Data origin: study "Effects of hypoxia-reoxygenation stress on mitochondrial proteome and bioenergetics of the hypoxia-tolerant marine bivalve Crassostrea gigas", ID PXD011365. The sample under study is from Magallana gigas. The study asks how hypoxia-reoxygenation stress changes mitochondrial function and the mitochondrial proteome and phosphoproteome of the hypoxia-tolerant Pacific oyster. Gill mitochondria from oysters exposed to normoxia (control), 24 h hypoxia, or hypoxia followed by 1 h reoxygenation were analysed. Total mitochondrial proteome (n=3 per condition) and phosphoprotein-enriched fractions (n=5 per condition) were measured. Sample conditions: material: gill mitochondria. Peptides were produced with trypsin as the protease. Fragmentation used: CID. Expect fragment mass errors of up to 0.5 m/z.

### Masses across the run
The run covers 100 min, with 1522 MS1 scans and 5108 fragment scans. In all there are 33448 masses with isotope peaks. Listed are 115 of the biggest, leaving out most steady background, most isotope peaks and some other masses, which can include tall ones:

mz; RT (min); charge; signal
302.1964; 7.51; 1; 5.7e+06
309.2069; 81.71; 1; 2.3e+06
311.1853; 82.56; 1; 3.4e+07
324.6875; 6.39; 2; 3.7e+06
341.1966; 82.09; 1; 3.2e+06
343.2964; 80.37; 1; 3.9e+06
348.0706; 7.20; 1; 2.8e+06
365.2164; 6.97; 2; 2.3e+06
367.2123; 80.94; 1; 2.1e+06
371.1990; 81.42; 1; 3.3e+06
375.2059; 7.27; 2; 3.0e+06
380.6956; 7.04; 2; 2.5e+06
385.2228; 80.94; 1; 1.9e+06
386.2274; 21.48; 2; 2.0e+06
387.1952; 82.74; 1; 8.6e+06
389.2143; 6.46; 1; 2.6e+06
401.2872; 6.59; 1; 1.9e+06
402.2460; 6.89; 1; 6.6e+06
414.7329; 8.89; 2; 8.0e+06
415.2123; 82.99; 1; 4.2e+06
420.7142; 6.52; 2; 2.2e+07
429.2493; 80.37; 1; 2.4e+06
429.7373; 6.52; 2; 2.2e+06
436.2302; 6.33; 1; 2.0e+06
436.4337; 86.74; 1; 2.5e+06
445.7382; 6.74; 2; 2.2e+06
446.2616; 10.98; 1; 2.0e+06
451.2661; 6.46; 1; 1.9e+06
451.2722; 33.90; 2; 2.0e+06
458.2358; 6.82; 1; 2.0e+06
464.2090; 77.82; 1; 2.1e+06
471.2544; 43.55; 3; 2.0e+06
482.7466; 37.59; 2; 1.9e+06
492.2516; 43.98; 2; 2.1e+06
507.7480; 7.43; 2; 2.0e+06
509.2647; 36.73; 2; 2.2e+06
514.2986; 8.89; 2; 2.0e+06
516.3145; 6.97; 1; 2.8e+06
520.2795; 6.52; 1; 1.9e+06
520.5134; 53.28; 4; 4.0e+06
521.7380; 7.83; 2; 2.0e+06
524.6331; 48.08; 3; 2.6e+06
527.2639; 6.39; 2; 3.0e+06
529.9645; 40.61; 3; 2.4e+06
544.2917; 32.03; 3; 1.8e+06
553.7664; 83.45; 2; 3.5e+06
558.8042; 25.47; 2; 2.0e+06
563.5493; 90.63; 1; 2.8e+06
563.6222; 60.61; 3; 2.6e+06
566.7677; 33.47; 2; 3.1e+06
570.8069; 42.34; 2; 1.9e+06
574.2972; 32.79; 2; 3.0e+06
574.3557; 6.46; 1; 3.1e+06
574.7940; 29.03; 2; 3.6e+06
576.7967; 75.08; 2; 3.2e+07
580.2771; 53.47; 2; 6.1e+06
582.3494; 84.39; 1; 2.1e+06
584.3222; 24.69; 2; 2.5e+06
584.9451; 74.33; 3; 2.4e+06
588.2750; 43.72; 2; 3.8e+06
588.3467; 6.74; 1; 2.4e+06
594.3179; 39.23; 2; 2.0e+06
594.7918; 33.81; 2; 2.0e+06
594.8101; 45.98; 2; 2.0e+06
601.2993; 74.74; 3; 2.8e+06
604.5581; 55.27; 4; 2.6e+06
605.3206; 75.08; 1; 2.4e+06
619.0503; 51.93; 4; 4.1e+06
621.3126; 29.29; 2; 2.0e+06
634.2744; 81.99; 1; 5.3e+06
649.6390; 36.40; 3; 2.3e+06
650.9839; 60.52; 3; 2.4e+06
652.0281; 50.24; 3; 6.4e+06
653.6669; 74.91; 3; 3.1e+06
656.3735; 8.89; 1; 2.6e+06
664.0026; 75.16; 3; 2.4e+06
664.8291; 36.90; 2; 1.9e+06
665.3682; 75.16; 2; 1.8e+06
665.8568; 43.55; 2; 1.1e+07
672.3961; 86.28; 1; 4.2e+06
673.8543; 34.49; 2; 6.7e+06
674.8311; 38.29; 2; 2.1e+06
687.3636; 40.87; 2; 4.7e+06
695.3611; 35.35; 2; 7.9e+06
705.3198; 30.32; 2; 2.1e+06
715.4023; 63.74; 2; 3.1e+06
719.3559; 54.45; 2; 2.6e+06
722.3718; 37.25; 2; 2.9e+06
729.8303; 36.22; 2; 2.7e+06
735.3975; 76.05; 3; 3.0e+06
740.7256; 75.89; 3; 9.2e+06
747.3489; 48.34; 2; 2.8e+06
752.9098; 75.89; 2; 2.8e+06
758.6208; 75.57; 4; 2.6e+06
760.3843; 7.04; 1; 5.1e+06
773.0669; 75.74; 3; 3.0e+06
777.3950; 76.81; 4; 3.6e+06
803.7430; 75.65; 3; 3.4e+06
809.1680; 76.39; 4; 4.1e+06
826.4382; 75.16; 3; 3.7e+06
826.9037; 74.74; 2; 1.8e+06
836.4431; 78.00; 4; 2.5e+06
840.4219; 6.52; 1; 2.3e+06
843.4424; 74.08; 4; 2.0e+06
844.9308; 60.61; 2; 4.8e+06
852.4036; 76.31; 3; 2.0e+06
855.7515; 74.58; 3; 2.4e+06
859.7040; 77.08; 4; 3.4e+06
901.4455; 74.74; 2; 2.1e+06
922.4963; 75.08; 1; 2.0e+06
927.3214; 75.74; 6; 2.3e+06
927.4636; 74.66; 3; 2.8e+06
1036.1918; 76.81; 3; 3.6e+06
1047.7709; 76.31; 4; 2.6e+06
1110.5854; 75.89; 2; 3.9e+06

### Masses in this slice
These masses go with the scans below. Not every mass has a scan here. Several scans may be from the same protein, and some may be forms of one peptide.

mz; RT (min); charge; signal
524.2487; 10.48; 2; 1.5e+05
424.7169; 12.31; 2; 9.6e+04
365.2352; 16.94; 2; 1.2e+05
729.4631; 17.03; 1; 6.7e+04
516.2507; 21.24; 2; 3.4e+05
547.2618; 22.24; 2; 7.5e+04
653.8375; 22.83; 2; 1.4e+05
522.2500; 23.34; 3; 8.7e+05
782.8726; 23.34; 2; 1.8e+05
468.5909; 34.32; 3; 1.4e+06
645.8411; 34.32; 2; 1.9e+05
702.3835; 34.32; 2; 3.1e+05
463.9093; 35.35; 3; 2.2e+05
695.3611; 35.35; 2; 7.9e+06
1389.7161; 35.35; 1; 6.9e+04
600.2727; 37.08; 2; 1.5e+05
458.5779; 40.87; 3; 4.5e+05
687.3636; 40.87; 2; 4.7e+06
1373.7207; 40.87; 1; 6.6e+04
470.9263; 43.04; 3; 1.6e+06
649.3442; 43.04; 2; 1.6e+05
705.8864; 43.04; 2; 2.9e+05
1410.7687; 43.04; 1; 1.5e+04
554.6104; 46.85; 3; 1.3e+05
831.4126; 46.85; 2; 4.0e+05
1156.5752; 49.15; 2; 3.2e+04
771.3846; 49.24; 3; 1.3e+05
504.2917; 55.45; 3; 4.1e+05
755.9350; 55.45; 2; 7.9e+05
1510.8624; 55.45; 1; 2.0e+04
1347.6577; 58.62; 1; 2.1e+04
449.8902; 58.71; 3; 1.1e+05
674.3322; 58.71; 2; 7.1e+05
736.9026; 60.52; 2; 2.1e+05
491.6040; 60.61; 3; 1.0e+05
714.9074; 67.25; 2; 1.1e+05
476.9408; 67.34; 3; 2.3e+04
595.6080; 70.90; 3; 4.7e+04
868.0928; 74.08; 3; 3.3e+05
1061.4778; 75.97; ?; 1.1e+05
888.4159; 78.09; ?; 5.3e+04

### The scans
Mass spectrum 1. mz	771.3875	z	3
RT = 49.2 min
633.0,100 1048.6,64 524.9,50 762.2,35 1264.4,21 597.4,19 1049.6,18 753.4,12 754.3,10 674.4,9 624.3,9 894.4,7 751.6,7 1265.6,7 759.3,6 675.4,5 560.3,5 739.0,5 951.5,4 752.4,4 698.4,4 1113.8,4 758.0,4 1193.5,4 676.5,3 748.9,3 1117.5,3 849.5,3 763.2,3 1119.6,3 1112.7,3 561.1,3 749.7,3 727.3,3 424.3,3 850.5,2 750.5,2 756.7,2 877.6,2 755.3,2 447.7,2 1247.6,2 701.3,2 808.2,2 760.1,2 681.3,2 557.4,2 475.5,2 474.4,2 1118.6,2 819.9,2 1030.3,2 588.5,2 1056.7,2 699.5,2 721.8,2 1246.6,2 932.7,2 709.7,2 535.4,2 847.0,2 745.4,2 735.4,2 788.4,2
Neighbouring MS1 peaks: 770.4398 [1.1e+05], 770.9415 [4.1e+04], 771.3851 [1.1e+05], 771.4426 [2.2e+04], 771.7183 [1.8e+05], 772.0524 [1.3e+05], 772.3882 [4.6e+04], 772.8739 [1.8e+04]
Interpretation: TPYGAAINYNQAPGPVYTTSAR
Confidence in the match: strong, 90%
Source protein: Cadherin domain-containing protein (A0A8W8I323, Magallana gigas)
Peak assignments:
524.9 y10 2+
560.3 y11 2+
597.4 b11 2+
624.3 y12 2+
633.0 b12 2+
674.4 b7
698.4 y6
699.5 y6 M+1
894.4 y8
1048.6 y10
1049.6 y10 M+1
1119.6 y11
1193.5 b11
1264.4 b12
1265.6 b12 M+1

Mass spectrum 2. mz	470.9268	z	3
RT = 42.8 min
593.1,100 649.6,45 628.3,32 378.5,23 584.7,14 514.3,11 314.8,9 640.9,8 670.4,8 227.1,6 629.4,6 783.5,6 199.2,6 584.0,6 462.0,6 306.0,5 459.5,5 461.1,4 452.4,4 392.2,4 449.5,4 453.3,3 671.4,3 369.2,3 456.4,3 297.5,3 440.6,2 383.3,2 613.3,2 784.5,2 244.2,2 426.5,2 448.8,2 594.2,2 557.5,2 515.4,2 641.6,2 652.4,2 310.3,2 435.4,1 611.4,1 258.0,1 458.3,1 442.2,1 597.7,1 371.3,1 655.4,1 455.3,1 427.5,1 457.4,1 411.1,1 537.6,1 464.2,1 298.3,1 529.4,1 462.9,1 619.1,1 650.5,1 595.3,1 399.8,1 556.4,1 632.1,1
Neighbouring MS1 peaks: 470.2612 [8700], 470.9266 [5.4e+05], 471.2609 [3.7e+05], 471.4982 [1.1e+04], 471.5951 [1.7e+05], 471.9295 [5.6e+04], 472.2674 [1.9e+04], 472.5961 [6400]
Interpretation: ILKEEGINGFYK
Confidence in the match: very strong, 99%
Source protein: Phosphate carrier protein, mitochondrial (CGI_10012871, K1QYT5, Magallana gigas)
Peak assignments:
199.2 a2
227.1 b2
314.8 y5 2+
383.3 b7-H2O 2+
392.2 b7 2+
514.3 y4
515.4 y4 M+1
593.1 y10 2+
613.3 b5
628.3 y5
629.4 y5 M+1
649.6 y11 2+
670.4 b6
671.4 b6 M+1
783.5 b7
784.5 b7 M+1

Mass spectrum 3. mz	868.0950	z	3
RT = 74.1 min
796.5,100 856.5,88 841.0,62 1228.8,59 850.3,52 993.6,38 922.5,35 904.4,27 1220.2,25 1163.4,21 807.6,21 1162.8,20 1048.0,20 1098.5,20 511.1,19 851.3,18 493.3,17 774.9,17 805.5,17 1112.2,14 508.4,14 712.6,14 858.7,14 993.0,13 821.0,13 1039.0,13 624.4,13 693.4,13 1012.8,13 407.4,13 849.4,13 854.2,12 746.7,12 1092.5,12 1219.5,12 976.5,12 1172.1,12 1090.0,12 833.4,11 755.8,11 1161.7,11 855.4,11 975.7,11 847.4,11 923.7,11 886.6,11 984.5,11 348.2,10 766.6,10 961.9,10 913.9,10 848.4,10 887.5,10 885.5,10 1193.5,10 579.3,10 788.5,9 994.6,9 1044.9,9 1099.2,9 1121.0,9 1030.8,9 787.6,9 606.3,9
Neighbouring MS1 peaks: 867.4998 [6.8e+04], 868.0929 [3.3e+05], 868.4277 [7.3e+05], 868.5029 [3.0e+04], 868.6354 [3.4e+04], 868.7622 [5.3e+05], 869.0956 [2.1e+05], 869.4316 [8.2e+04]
Interpretation: YVVEGNGNAPNFFTVADNGQTFLK
Confidence in the match: very strong, 99%
Source protein: Cadherin domain-containing protein (A0A8W8I323, Magallana gigas)
Peak assignments:
407.4 y3
508.4 y4
693.4 y6
796.5 b15-H2O 2+
805.5 b15 2+ or a8
807.6 y7
833.4 b8
841.0 b16 2+
850.3 y15 2+
885.5 y16 2+
886.6 b9-H2O
904.4 b9
922.5 y8
976.5 y9-NH3
993.6 y9
994.6 y9 M+1
1092.5 y10
1098.5 b21 2+ or b11-NH3
1121.0 y21 2+
1172.1 b22 2+
1193.5 y11
1228.8 b23 2+

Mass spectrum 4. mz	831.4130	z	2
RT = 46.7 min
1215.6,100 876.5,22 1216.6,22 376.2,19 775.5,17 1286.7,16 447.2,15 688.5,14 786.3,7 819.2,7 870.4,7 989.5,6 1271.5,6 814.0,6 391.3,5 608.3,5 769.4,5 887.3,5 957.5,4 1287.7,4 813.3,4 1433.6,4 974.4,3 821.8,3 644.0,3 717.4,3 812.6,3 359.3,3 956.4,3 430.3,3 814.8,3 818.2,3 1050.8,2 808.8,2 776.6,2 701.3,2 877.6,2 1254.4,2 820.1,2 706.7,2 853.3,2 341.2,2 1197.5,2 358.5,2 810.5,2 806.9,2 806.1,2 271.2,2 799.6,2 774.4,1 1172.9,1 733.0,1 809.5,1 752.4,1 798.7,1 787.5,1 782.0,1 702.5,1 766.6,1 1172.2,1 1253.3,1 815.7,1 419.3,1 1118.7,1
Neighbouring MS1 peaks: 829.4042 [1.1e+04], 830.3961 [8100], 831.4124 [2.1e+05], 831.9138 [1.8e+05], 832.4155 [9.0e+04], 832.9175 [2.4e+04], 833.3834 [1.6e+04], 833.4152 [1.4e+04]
Interpretation: NNFAPEITSPTVSER
Confidence in the match: very strong, 99%
Source protein: Cadherin domain-containing protein (A0A8W8I323, Magallana gigas)
Peak assignments:
359.3 b3-NH3
376.2 b3
391.3 y3
430.3 b4-NH3
447.2 b4
608.3 y11 2+
644.0 y12 2+
688.5 y6
717.4 y13 2+
769.4 b7-NH3
775.5 y7
776.6 y7 M+1
786.3 b7
787.5 b7 M+1
870.4 b8-NH3
876.5 y8
877.6 y8 M+1
887.3 b8
956.4 b9-H2O
957.5 b9-NH3
974.4 b9
989.5 y9
1215.6 y11
1216.6 y11 M+1
1271.5 b12
1286.7 y12
1287.7 y12 M+1
1433.6 y13

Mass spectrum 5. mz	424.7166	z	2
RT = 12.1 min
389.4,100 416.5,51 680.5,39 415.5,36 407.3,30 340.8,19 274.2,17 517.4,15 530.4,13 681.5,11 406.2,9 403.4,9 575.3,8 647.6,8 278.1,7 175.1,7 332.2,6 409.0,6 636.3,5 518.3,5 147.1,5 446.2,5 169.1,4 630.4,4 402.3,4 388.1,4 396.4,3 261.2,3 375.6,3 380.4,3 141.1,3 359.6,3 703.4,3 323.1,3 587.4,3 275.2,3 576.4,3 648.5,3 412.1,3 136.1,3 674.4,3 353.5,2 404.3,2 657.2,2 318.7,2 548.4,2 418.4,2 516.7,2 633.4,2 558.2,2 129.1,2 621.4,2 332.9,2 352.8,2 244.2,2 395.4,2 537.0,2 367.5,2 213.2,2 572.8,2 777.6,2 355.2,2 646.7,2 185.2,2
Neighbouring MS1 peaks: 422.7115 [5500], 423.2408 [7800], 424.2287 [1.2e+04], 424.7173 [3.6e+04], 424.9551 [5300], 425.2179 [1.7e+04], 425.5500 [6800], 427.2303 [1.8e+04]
Interpretation: APYNEVR
Confidence in the match: very strong, 99%
Source protein: Cadherin domain-containing protein (A0A8W8I323, Magallana gigas)
Peak assignments:
136.1 Y immonium
141.1 a2
169.1 b2
175.1 y1
274.2 y2
332.2 b3
340.8 y5 2+
389.4 y6 2+
403.4 y3
404.3 y3 M+1
415.5 p-H2O 2+
446.2 b4
517.4 y4
518.3 y4 M+1
558.2 b5-NH3
575.3 b5
576.4 b5 M+1
674.4 b6
680.5 y5
681.5 y5 M+1

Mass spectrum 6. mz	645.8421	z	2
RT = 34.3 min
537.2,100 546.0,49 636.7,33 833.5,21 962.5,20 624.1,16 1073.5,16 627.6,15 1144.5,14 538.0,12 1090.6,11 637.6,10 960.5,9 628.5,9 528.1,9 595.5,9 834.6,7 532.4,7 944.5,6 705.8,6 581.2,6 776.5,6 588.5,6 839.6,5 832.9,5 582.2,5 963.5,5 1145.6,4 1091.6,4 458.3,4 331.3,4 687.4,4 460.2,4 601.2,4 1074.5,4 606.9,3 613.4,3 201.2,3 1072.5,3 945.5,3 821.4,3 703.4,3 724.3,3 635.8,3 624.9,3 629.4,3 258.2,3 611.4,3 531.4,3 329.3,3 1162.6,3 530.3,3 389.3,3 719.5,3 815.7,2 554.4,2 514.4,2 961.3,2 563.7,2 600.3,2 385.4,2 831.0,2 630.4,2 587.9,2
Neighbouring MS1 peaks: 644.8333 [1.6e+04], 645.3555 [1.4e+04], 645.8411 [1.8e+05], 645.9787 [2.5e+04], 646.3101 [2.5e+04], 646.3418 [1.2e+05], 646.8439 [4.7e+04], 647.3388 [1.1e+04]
Interpretation: TVQEGGMKELAK
Confidence in the match: very strong, 99%
Source protein: Phosphate carrier protein, mitochondrial (CGI_10012871, K1QYT5, Magallana gigas)
Peak assignments:
329.3 b3
331.3 y3
458.3 b4
460.2 y4
537.2 b10 2+
546.0 y10 2+
588.5 y5
595.5 y11 2+
636.7 p-H2O 2+
703.4 b7
719.5 y6
776.5 y7
833.5 y8
834.6 y8 M+1
944.5 y9-H2O
960.5 b9
961.3 b9 M+1
962.5 y9
963.5 y9 M+1
1072.5 y10-H2O
1073.5 b10
1074.5 b10 M+1
1090.6 y10
1091.6 y10 M+1
1144.5 b11
1145.6 b11 M+1

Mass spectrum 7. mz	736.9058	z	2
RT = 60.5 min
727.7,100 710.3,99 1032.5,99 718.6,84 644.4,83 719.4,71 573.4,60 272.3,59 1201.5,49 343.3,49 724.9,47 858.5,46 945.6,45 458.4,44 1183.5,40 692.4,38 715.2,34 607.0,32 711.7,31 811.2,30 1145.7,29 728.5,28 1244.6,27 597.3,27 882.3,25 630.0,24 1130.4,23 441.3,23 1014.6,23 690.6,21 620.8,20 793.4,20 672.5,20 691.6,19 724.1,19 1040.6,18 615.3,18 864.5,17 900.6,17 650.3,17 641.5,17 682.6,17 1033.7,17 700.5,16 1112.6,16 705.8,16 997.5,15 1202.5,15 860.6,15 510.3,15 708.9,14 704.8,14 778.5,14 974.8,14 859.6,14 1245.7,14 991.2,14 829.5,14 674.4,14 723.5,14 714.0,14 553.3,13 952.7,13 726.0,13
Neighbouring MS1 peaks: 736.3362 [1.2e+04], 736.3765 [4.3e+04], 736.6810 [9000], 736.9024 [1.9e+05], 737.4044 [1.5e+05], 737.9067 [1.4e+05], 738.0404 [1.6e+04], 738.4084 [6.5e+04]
Interpretation: ITLISSLTADDAPR
Confidence in the match: very strong, 99%
Source protein: a variant or close relative of Cadherin domain-containing protein (A0A8W8I323, Magallana gigas)
Peak assignments:
272.3 y2
343.3 y3
441.3 y4-NH3 or b4
458.4 y4
510.3 b5-H2O
573.4 y5
615.3 b6
630.0 y12 2+
644.4 y6
727.7 p-H2O 2+
829.5 b8
858.5 y8
859.6 y8 M+1
900.6 b9
945.6 y9
1032.5 y10
1033.7 y10 M+1
1112.6 b11-H2O
1145.7 y11

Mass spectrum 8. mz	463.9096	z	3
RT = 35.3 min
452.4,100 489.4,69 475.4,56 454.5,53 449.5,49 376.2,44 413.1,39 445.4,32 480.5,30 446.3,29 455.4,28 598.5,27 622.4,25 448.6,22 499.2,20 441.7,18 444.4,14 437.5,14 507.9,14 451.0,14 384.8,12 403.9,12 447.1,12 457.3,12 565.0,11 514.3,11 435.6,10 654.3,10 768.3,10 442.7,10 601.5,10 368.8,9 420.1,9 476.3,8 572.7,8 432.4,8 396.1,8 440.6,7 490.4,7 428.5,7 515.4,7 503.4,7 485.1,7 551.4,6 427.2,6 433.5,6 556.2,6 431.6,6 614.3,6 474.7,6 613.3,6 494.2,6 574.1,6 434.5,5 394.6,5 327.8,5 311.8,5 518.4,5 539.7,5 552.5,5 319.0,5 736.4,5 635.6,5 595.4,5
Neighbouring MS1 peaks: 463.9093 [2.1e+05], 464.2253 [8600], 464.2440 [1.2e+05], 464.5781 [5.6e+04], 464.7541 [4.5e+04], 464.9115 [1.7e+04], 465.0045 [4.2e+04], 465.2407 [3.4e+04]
Interpretation: LNNAPGSNFVSAAK
Confidence in the match: strong, 90%
Source protein: Phosphate carrier protein, mitochondrial (CGI_10012871, K1QYT5, Magallana gigas)
Peak assignments:
368.8 y7 2+
376.2 y4
384.8 b8 2+
413.1 b4
449.5 b9-H2O 2+
457.3 y5-H2O
475.4 y5
476.3 y5 M+1
489.4 y10 2+
507.9 b10 2+
622.4 y6
654.3 b7
736.4 y7
768.3 b8

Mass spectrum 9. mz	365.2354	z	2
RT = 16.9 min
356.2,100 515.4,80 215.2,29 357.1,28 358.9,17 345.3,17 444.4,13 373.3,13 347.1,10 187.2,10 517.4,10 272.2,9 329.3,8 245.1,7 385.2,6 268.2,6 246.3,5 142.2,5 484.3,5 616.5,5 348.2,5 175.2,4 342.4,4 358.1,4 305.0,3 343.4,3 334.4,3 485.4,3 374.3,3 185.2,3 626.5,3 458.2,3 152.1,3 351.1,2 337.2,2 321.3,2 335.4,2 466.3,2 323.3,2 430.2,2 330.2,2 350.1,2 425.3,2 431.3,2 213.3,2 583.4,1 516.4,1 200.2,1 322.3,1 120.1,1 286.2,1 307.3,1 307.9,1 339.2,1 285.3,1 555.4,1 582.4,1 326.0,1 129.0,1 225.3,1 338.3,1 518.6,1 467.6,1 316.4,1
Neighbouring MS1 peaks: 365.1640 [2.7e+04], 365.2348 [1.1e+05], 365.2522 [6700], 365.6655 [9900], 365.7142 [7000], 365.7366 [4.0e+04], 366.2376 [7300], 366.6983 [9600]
Interpretation: LTAVVAR
Confidence in the match: strong, 90%
Source protein: a variant or close relative of Cadherin domain-containing protein (A0A8W8I323, Magallana gigas)
Peak assignments:
175.2 y1
187.2 a2
215.2 b2
268.2 b3-H2O
345.3 y3
356.2 p-H2O 2+
385.2 b4
444.4 y4
484.3 b5
515.4 y5
516.4 y5 M+1
616.5 y6

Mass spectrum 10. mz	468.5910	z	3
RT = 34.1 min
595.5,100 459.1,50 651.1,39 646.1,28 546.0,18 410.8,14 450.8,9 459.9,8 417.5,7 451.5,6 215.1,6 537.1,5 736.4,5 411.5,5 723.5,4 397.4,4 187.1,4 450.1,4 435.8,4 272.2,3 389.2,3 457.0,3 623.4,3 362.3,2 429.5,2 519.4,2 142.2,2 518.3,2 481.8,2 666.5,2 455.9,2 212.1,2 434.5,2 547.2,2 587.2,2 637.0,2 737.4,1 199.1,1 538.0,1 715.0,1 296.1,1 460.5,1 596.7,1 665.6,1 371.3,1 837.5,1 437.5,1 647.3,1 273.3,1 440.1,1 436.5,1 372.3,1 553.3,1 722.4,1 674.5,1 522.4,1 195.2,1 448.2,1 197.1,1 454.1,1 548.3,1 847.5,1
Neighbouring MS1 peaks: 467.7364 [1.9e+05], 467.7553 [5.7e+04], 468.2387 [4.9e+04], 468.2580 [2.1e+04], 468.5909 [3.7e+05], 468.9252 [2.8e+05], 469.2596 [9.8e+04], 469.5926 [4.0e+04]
Interpretation: LTVQEGGMKELAK
Confidence in the match: very strong, 99%
Source protein: Phosphate carrier protein, mitochondrial (CGI_10012871, K1QYT5, Magallana gigas)
Peak assignments:
187.1 a2
215.1 b2
397.4 y11 3+
417.5 y8 2+
546.0 y10 2+
595.5 y11 2+
646.1 y12 2+

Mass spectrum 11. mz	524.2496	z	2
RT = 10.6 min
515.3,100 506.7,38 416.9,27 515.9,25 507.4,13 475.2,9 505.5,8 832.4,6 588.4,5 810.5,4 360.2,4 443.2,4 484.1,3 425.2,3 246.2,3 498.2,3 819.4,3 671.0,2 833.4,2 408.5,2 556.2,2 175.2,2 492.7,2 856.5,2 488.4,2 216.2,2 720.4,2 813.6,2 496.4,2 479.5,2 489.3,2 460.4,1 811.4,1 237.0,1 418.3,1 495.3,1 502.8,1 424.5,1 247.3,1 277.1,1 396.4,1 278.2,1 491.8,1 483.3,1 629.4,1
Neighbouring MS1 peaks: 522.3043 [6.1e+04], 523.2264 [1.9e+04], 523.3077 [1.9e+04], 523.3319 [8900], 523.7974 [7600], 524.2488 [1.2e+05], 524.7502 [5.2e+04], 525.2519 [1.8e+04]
Interpretation: QSPM[+15.9949]LDNAR
Confidence in the match: very strong, 99%
Source protein: Cadherin domain-containing protein (A0A8W8I323, Magallana gigas)
Peak assignments:
246.2 y2
360.2 y3
416.9 y7 2+
443.2 b4-NH3
475.2 y4
515.3 p-H2O 2+
556.2 b5-NH3
588.4 y5
832.4 y7
833.4 y7 M+1

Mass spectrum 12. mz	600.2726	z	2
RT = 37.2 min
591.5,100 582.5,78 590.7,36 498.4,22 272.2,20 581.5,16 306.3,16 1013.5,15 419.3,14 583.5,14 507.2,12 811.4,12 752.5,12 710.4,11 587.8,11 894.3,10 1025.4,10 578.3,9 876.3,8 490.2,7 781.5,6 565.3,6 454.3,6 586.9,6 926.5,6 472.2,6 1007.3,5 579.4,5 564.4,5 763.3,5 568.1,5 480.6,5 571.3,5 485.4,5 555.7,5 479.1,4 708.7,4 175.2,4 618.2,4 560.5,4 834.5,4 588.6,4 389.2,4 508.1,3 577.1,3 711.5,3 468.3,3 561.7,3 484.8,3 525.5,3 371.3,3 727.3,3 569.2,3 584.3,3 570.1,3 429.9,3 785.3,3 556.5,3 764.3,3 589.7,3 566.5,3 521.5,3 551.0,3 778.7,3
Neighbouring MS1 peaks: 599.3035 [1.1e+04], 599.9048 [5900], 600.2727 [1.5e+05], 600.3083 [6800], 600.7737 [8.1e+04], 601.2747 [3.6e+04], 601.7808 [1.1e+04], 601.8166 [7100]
Interpretation: ADSDTQYLMR
Confidence in the match: very strong, 99%
Source protein: Cadherin domain-containing protein (A0A8W8I323, Magallana gigas)
Peak assignments:
175.2 y1
306.3 y2
371.3 b4-H2O
389.2 b4
419.3 y3
472.2 b5-H2O
490.2 b5
498.4 y8-H2O 2+
507.2 y8 2+
564.4 y4-H2O
582.5 y4
583.5 y4 M+1
591.5 p-H2O 2+
618.2 b6
710.4 y5
711.5 y5 M+1
763.3 b7-H2O
781.5 b7
811.4 y6
876.3 b8-H2O
894.3 b8
926.5 y7
1013.5 y8
1025.4 b9

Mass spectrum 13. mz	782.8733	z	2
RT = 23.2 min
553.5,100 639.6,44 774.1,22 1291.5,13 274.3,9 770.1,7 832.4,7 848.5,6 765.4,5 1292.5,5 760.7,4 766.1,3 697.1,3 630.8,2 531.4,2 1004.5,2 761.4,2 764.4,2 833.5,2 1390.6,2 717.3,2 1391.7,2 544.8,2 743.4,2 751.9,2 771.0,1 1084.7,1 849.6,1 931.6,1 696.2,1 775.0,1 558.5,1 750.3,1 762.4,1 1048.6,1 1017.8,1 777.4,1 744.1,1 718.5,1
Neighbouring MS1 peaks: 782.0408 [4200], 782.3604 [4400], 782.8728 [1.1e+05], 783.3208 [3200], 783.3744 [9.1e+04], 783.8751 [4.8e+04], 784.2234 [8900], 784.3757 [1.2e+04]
Compared with scan 5, the neutral mass is about 716.31 Da heavier. Shared peaks include that scan's y2. Shifted by that mass: scan 5's b5 to 1291.5 (b12 here), b6 to 1390.6 (b13 here).
Interpretation: ATDGDTRAPYNEVR
Confidence in the match: very strong, 99%
Source protein: Cadherin domain-containing protein (A0A8W8I323, Magallana gigas)
Peak assignments:
274.3 y2
553.5 y9 2+
639.6 y11 2+
697.1 y12 2+
717.3 b7
718.5 b7 M+1
774.1 p-H2O 2+
777.4 y6
848.5 y7
849.6 y7 M+1
1004.5 y8
1291.5 b12
1292.5 b12 M+1
1390.6 b13
1391.7 b13 M+1

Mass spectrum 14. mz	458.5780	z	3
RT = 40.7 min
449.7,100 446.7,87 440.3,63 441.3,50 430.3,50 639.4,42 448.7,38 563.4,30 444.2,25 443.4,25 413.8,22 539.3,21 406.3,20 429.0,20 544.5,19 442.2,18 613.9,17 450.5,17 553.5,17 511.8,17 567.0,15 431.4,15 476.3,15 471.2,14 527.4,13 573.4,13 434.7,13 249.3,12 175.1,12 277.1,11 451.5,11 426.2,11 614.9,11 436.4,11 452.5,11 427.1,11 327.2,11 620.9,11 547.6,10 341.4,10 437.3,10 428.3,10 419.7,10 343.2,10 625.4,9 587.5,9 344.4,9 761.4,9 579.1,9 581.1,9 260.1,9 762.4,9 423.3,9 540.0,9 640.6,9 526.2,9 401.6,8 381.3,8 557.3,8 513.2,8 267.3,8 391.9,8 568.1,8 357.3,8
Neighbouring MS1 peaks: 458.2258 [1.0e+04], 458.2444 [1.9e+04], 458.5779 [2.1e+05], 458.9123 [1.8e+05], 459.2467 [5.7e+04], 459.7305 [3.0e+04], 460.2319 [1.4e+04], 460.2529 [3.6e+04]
Interpretation: IQTQPGWSSTLR
Confidence in the match: strong, 90%
Source protein: Phosphate carrier protein, mitochondrial (CGI_10012871, K1QYT5, Magallana gigas)
Peak assignments:
175.1 y1
343.2 b3
406.3 b7 2+
449.7 b8 2+
471.2 b4
476.3 y4
563.4 y5
567.0 y10 2+
625.4 b6

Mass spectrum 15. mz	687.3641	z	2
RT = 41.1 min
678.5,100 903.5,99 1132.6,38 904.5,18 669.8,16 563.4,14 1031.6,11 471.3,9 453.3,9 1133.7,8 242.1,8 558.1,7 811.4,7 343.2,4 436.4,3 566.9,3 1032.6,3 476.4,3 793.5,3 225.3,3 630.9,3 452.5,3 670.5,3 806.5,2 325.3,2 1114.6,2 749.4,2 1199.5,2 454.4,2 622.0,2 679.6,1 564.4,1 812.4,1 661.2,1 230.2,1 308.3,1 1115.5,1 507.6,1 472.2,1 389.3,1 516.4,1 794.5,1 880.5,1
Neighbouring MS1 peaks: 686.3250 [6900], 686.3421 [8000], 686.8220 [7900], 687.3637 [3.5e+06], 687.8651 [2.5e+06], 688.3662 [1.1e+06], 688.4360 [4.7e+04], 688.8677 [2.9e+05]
Same neutral mass as scan 14, in a different charge state and at about the same time. Recurring here: that scan's b3, b4, y4, y5 and y10 2+.
Interpretation: IQTQPGWSSTLR
Confidence in the match: very strong, 99%
Source protein: Phosphate carrier protein, mitochondrial (CGI_10012871, K1QYT5, Magallana gigas)
Peak assignments:
225.3 b2-NH3
242.1 b2
325.3 b3-H2O
343.2 b3
389.3 y3
452.5 y8 2+
453.3 b4-H2O
471.3 b4
472.2 b4 M+1
476.4 y4
558.1 y10-H2O 2+
563.4 y5
564.4 y5 M+1
566.9 y10 2+
630.9 y11 2+
678.5 p-H2O 2+
793.5 b7-H2O
806.5 y7
811.4 b7
812.4 b7 M+1
880.5 b8-H2O
903.5 y8
904.5 y8 M+1
1031.6 y9
1032.6 y9 M+1
1114.6 y10-H2O
1132.6 y10
1133.7 y10 M+1

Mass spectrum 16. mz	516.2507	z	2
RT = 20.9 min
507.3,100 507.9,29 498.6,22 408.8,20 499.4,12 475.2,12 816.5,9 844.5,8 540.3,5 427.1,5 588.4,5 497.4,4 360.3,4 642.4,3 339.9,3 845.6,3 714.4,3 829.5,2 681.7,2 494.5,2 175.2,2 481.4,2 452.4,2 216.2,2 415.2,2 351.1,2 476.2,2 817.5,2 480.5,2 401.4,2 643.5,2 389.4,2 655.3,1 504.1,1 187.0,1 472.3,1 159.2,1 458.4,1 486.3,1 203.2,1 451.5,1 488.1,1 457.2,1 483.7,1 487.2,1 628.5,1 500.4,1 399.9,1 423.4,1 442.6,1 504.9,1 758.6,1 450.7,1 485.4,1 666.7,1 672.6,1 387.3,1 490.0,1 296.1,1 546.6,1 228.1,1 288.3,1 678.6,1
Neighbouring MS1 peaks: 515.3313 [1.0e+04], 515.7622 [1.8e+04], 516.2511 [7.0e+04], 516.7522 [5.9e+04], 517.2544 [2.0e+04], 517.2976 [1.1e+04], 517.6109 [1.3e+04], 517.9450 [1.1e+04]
Compared with scan 11, this peptide measures about 16.00 Da lighter. Recurring here: scan 11's y3, y4 and y5. Shifted by that mass, divided by the ion's charge: scan 11's y7 to 816.5, y7 2+ to 408.8.
Interpretation: QSPMLDNAR
Confidence in the match: very strong, 99%
Source protein: Cadherin domain-containing protein (A0A8W8I323, Magallana gigas)
Peak assignments:
175.2 y1
360.3 y3
408.8 y7 2+
475.2 y4
476.2 y4 M+1
507.3 p-H2O 2+
540.3 b5-NH3
588.4 y5
816.5 y7
817.5 y7 M+1
829.5 a8

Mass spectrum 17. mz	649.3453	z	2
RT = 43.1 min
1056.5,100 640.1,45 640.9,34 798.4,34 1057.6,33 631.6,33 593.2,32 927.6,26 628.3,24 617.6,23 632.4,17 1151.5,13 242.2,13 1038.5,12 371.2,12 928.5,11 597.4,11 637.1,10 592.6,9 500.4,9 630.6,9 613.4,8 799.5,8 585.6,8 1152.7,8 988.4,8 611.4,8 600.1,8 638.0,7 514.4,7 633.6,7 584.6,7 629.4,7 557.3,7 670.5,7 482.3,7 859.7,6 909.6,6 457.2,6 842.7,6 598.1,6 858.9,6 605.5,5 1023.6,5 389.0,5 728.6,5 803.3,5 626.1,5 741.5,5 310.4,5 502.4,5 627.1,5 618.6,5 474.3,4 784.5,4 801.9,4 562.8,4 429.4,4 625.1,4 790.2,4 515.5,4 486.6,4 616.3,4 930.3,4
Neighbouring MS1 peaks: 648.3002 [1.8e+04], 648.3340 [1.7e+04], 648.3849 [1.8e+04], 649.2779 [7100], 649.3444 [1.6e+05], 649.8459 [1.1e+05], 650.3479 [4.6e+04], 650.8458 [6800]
Against scan 2, the neutral mass is about 113.08 Da lighter. The two peak together, so the shorter may have broken off the longer in the ion source. Shared peaks include scan 2's y4, y5 and y10 2+. Shifted by that mass: that scan's b5 to 500.4 (b4 here), b6 to 557.3 (b5 here), b7 to 670.5 (b6 here).
Interpretation: LKEEGINGFYK
Confidence in the match: very strong, 99%
Source protein: Phosphate carrier protein, mitochondrial (CGI_10012871, K1QYT5, Magallana gigas)
Peak assignments:
242.2 b2
371.2 b3
457.2 y3
482.3 b4-H2O
500.4 b4
514.4 y4
557.3 b5
593.2 y10 2+
611.4 y5-NH3
628.3 y5
629.4 y5 M+1
640.1 p-H2O 2+
670.5 b6
741.5 y6
784.5 b7
798.4 y7
799.5 y7 M+1
927.6 y8
928.5 y8 M+1
988.4 b9
1038.5 y9-H2O
1056.5 y9
1057.6 y9 M+1
1151.5 b10
1152.7 b10 M+1

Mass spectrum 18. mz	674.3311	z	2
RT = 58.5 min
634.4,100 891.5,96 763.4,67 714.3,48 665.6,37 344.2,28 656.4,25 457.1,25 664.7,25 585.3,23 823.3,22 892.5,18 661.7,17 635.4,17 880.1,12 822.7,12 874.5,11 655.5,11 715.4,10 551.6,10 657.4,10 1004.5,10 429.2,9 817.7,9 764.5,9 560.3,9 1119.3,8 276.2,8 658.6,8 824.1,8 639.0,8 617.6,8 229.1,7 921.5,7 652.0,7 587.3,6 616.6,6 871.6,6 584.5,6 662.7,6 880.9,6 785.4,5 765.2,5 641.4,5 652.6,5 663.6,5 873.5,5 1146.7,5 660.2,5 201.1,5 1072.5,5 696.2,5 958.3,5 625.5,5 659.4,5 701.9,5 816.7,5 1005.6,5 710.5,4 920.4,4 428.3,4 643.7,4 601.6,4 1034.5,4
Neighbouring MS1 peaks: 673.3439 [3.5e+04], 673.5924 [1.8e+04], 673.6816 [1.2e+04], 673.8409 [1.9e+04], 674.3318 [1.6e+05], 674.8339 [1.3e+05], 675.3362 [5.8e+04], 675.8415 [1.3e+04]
Interpretation: DLDIQEPFNTR
Confidence in the match: very strong, 99%
Source protein: a variant or close relative of Cadherin domain-containing protein (A0A8W8I323, Magallana gigas)
Peak assignments:
201.1 a2
229.1 b2
276.2 y2
344.2 b3
429.2 a4
457.1 b4
560.3 y9 2+
585.3 b5
634.4 y5
635.4 y5 M+1
665.6 p-H2O 2+
714.3 b6
715.4 b6 M+1
763.4 y6
764.5 y6 M+1
873.5 y7-H2O
874.5 y7-NH3
891.5 y7
892.5 y7 M+1
958.3 b8
1004.5 y8
1005.6 y8 M+1
1072.5 b9

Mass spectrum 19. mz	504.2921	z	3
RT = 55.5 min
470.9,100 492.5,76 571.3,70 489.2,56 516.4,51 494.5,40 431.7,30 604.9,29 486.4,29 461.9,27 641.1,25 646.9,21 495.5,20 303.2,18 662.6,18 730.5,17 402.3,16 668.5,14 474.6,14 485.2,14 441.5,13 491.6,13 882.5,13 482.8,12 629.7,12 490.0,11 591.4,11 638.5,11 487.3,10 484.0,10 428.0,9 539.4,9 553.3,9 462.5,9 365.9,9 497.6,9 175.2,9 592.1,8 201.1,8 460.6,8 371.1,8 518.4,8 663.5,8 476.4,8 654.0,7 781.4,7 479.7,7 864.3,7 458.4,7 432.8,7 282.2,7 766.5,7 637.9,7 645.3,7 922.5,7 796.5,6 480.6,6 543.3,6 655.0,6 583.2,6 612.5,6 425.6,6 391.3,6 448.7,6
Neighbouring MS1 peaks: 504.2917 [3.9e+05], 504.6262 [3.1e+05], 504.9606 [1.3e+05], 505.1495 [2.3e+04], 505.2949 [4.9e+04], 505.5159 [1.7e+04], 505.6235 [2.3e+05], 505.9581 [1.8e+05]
Interpretation: LSQEIPLTINVQR
Confidence in the match: very strong, 99%
Source protein: Cadherin domain-containing protein (A0A8W8I323, Magallana gigas)
Peak assignments:
175.2 y1
201.1 b2
303.2 y2
365.9 y6 2+
391.3 b7 2+
402.3 y3
458.4 b4
470.9 y8 2+
516.4 y4
518.4 y9-H2O 2+
543.3 a5
553.3 b5-H2O
571.3 b5
592.1 y10 2+
604.9 b11 2+
668.5 b6
730.5 y6
781.4 b7
882.5 b8
922.5 y8-H2O

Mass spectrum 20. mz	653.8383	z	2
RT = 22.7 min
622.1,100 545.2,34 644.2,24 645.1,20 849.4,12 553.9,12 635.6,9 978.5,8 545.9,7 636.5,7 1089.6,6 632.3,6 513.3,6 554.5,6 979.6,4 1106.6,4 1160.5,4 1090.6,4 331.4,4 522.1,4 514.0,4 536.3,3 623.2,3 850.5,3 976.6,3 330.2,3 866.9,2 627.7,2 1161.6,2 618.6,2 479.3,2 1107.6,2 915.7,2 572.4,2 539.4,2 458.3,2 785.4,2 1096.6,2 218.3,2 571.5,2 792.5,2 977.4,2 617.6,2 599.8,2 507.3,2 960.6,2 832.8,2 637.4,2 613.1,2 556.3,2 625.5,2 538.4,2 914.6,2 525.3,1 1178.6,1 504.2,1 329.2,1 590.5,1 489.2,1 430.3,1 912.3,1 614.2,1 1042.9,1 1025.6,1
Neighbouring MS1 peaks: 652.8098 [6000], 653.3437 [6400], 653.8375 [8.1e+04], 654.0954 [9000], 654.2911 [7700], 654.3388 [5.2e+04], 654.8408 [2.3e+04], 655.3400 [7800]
Against scan 6, this peptide measures about 15.99 Da heavier. The peaks in common include that scan's y3. Shifted by that mass: that scan's b9 to 976.6, b11 to 1160.5, y8 to 849.4, y9 to 978.5, y10 to 1106.6.
Interpretation: TVQEGGM[+15.9949]KELAK
Confidence in the match: very strong, 99%
Source protein: Phosphate carrier protein, mitochondrial (CGI_10012871, K1QYT5, Magallana gigas)
Peak assignments:
331.4 y3
545.2 b10 2+ or y10-H2O 2+
553.9 y10 2+
572.4 b6
849.4 y8
850.5 y8 M+1
976.6 b9
977.4 b9 M+1
978.5 y9
979.6 y9 M+1
1106.6 y10
1107.6 y10 M+1
1160.5 b11
1161.6 b11 M+1

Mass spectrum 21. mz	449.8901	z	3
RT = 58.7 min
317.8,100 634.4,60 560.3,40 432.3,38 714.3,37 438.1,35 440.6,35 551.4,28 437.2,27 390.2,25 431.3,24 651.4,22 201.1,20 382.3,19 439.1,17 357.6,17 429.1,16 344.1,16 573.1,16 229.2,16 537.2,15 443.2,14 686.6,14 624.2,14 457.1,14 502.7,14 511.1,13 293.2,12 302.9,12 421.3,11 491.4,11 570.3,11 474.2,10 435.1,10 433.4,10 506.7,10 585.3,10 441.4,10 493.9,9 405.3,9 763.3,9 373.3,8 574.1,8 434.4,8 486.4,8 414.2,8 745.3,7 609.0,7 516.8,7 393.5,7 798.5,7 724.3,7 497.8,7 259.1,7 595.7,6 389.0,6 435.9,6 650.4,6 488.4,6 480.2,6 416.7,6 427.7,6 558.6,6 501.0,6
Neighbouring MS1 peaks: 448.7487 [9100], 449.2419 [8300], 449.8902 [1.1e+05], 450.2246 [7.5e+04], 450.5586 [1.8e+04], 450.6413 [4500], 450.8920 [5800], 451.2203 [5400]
Same neutral mass as scan 18, at another charge and at about the same time. The peaks in common include that scan's b2, b3, b4, b5, b6, y5, y6 and y9 2+.
Interpretation: DLDIQEPFNTR
Confidence in the match: very strong, 99%
Source protein: a variant or close relative of Cadherin domain-containing protein (A0A8W8I323, Magallana gigas)
Peak assignments:
201.1 a2
229.2 b2
259.1 y2-NH3
293.2 b5 2+
317.8 y5 2+
344.1 b3
357.6 b6 2+
382.3 y6 2+
390.2 y3
457.1 b4
502.7 y8 2+
537.2 y4 or b9 2+
560.3 y9 2+
585.3 b5
634.4 y5
714.3 b6
745.3 y6-H2O
763.3 y6

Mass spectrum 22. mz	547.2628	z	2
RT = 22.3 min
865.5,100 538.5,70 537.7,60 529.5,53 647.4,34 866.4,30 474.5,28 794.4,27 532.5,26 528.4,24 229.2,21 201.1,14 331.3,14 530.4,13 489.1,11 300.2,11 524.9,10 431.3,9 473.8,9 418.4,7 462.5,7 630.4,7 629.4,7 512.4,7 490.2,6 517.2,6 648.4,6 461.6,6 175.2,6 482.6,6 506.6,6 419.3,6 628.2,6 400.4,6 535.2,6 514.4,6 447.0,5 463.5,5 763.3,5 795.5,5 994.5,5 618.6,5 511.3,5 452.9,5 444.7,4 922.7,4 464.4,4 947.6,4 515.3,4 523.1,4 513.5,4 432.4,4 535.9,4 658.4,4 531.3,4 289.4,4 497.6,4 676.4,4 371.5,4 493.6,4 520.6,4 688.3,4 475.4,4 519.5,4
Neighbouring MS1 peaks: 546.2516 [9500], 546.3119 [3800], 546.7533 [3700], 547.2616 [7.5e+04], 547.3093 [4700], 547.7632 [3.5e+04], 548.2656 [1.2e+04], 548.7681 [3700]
Interpretation: VEAFDGGSPSK
Confidence in the match: very strong, 99%
Source protein: Cadherin domain-containing protein (A0A8W8I323, Magallana gigas)
Peak assignments:
201.1 a2
229.2 b2
300.2 b3
331.3 y3
418.4 y4
514.4 y6-H2O
532.5 y6
538.5 p-H2O 2+
629.4 y7-H2O
630.4 y7-NH3
647.4 y7
676.4 b7
763.3 b8
794.4 y8
795.5 y8 M+1
865.5 y9
866.4 y9 M+1
947.6 b10
994.5 y10

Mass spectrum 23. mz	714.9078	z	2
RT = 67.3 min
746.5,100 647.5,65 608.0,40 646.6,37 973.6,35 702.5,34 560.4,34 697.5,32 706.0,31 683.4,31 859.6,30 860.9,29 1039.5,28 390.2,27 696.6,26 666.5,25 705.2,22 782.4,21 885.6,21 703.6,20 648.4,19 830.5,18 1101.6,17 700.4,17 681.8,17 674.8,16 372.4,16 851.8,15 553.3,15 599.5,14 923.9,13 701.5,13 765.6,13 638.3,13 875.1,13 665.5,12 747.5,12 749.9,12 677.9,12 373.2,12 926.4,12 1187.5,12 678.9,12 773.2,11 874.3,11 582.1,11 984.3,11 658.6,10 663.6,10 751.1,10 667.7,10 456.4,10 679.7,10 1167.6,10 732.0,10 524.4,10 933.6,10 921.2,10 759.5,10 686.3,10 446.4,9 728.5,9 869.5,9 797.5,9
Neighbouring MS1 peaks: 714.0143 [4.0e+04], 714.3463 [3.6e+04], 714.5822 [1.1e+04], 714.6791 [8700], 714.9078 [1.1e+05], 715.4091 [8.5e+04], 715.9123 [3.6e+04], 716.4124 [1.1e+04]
Interpretation: ITLQNIVSGIQDK
Confidence in the match: very strong, 99%
Source protein: Cadherin domain-containing protein (A0A8W8I323, Magallana gigas)
Peak assignments:
390.2 y3
456.4 b4
553.3 b5-NH3
560.4 y5
608.0 y11 2+
647.5 y6
648.4 y6 M+1
658.6 y12 2+
665.5 b6-H2O
666.5 b6-NH3
667.7 b6-NH3 M+1
683.4 b6
706.0 p-H2O 2+
728.5 y7-H2O
746.5 y7
747.5 y7 M+1
782.4 b7
859.6 y8
869.5 b8
926.4 b9
973.6 y9
1039.5 b10
1101.6 y10
1167.6 b11

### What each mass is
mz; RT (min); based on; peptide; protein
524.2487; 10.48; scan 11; QSPM[+15.9949]LDNAR; Cadherin domain-containing protein (A0A8W8I323)
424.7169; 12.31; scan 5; APYNEVR; Cadherin domain-containing protein (A0A8W8I323)
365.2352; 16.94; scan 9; LTAVVAR; a variant or close relative of Cadherin domain-containing protein (A0A8W8I323)
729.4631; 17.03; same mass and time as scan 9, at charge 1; LTAVVAR; a variant or close relative of Cadherin domain-containing protein (A0A8W8I323)
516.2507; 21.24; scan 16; QSPMLDNAR; Cadherin domain-containing protein (A0A8W8I323)
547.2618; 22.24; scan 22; VEAFDGGSPSK; Cadherin domain-containing protein (A0A8W8I323)
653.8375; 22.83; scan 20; TVQEGGM[+15.9949]KELAK; Phosphate carrier protein, mitochondrial (K1QYT5)
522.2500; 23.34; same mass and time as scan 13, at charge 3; ATDGDTRAPYNEVR; Cadherin domain-containing protein (A0A8W8I323)
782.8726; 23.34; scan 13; ATDGDTRAPYNEVR; Cadherin domain-containing protein (A0A8W8I323)
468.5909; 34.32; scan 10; LTVQEGGMKELAK; Phosphate carrier protein, mitochondrial (K1QYT5)
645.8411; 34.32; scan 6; TVQEGGMKELAK; Phosphate carrier protein, mitochondrial (K1QYT5)
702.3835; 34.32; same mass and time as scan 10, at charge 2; LTVQEGGMKELAK; Phosphate carrier protein, mitochondrial (K1QYT5)
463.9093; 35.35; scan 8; LNNAPGSNFVSAAK; Phosphate carrier protein, mitochondrial (K1QYT5)
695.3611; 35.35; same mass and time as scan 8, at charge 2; LNNAPGSNFVSAAK; Phosphate carrier protein, mitochondrial (K1QYT5)
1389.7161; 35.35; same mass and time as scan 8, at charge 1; LNNAPGSNFVSAAK; Phosphate carrier protein, mitochondrial (K1QYT5)
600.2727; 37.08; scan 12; ADSDTQYLMR; Cadherin domain-containing protein (A0A8W8I323)
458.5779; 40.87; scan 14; IQTQPGWSSTLR; Phosphate carrier protein, mitochondrial (K1QYT5)
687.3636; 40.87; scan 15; IQTQPGWSSTLR; Phosphate carrier protein, mitochondrial (K1QYT5)
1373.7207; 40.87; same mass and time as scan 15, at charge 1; IQTQPGWSSTLR; Phosphate carrier protein, mitochondrial (K1QYT5)
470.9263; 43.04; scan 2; ILKEEGINGFYK; Phosphate carrier protein, mitochondrial (K1QYT5)
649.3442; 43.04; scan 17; LKEEGINGFYK; Phosphate carrier protein, mitochondrial (K1QYT5)
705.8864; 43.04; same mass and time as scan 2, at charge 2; ILKEEGINGFYK; Phosphate carrier protein, mitochondrial (K1QYT5)
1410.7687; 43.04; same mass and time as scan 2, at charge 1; ILKEEGINGFYK; Phosphate carrier protein, mitochondrial (K1QYT5)
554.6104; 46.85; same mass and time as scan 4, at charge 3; NNFAPEITSPTVSER; Cadherin domain-containing protein (A0A8W8I323)
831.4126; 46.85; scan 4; NNFAPEITSPTVSER; Cadherin domain-containing protein (A0A8W8I323)
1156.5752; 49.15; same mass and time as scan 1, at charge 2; TPYGAAINYNQAPGPVYTTSAR; Cadherin domain-containing protein (A0A8W8I323)
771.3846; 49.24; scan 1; TPYGAAINYNQAPGPVYTTSAR; Cadherin domain-containing protein (A0A8W8I323)
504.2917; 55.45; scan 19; LSQEIPLTINVQR; Cadherin domain-containing protein (A0A8W8I323)
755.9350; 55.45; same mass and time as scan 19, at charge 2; LSQEIPLTINVQR; Cadherin domain-containing protein (A0A8W8I323)
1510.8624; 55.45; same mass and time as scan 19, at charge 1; LSQEIPLTINVQR; Cadherin domain-containing protein (A0A8W8I323)
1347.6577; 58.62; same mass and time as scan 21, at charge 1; DLDIQEPFNTR; a variant or close relative of Cadherin domain-containing protein (A0A8W8I323)
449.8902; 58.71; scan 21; DLDIQEPFNTR; a variant or close relative of Cadherin domain-containing protein (A0A8W8I323)
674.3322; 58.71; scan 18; DLDIQEPFNTR; a variant or close relative of Cadherin domain-containing protein (A0A8W8I323)
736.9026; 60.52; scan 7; ITLISSLTADDAPR; a variant or close relative of Cadherin domain-containing protein (A0A8W8I323)
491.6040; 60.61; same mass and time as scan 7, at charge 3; ITLISSLTADDAPR; a variant or close relative of Cadherin domain-containing protein (A0A8W8I323)
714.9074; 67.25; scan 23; ITLQNIVSGIQDK; Cadherin domain-containing protein (A0A8W8I323)
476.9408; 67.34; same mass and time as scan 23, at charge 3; ITLQNIVSGIQDK; Cadherin domain-containing protein (A0A8W8I323)
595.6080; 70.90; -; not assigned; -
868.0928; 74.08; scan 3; YVVEGNGNAPNFFTVADNGQTFLK; Cadherin domain-containing protein (A0A8W8I323)
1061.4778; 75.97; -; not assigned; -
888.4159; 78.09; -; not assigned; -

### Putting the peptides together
- Scans 1, 3, 4, 5, 7, 9, 11, 12, 13, 16, 18, 19, 21, 22 and 23: 13 peptides of Cadherin domain-containing protein (A0A8W8I323, Magallana gigas) or of its close relatives.
- Scans 2, 6, 8, 10, 14, 15, 17 and 20: 6 peptides of Phosphate carrier protein, mitochondrial (CGI_10012871, K1QYT5, Magallana gigas). These scans cover residues 250-262, 331-342, 348-359 and 432-445 of its 503 residues.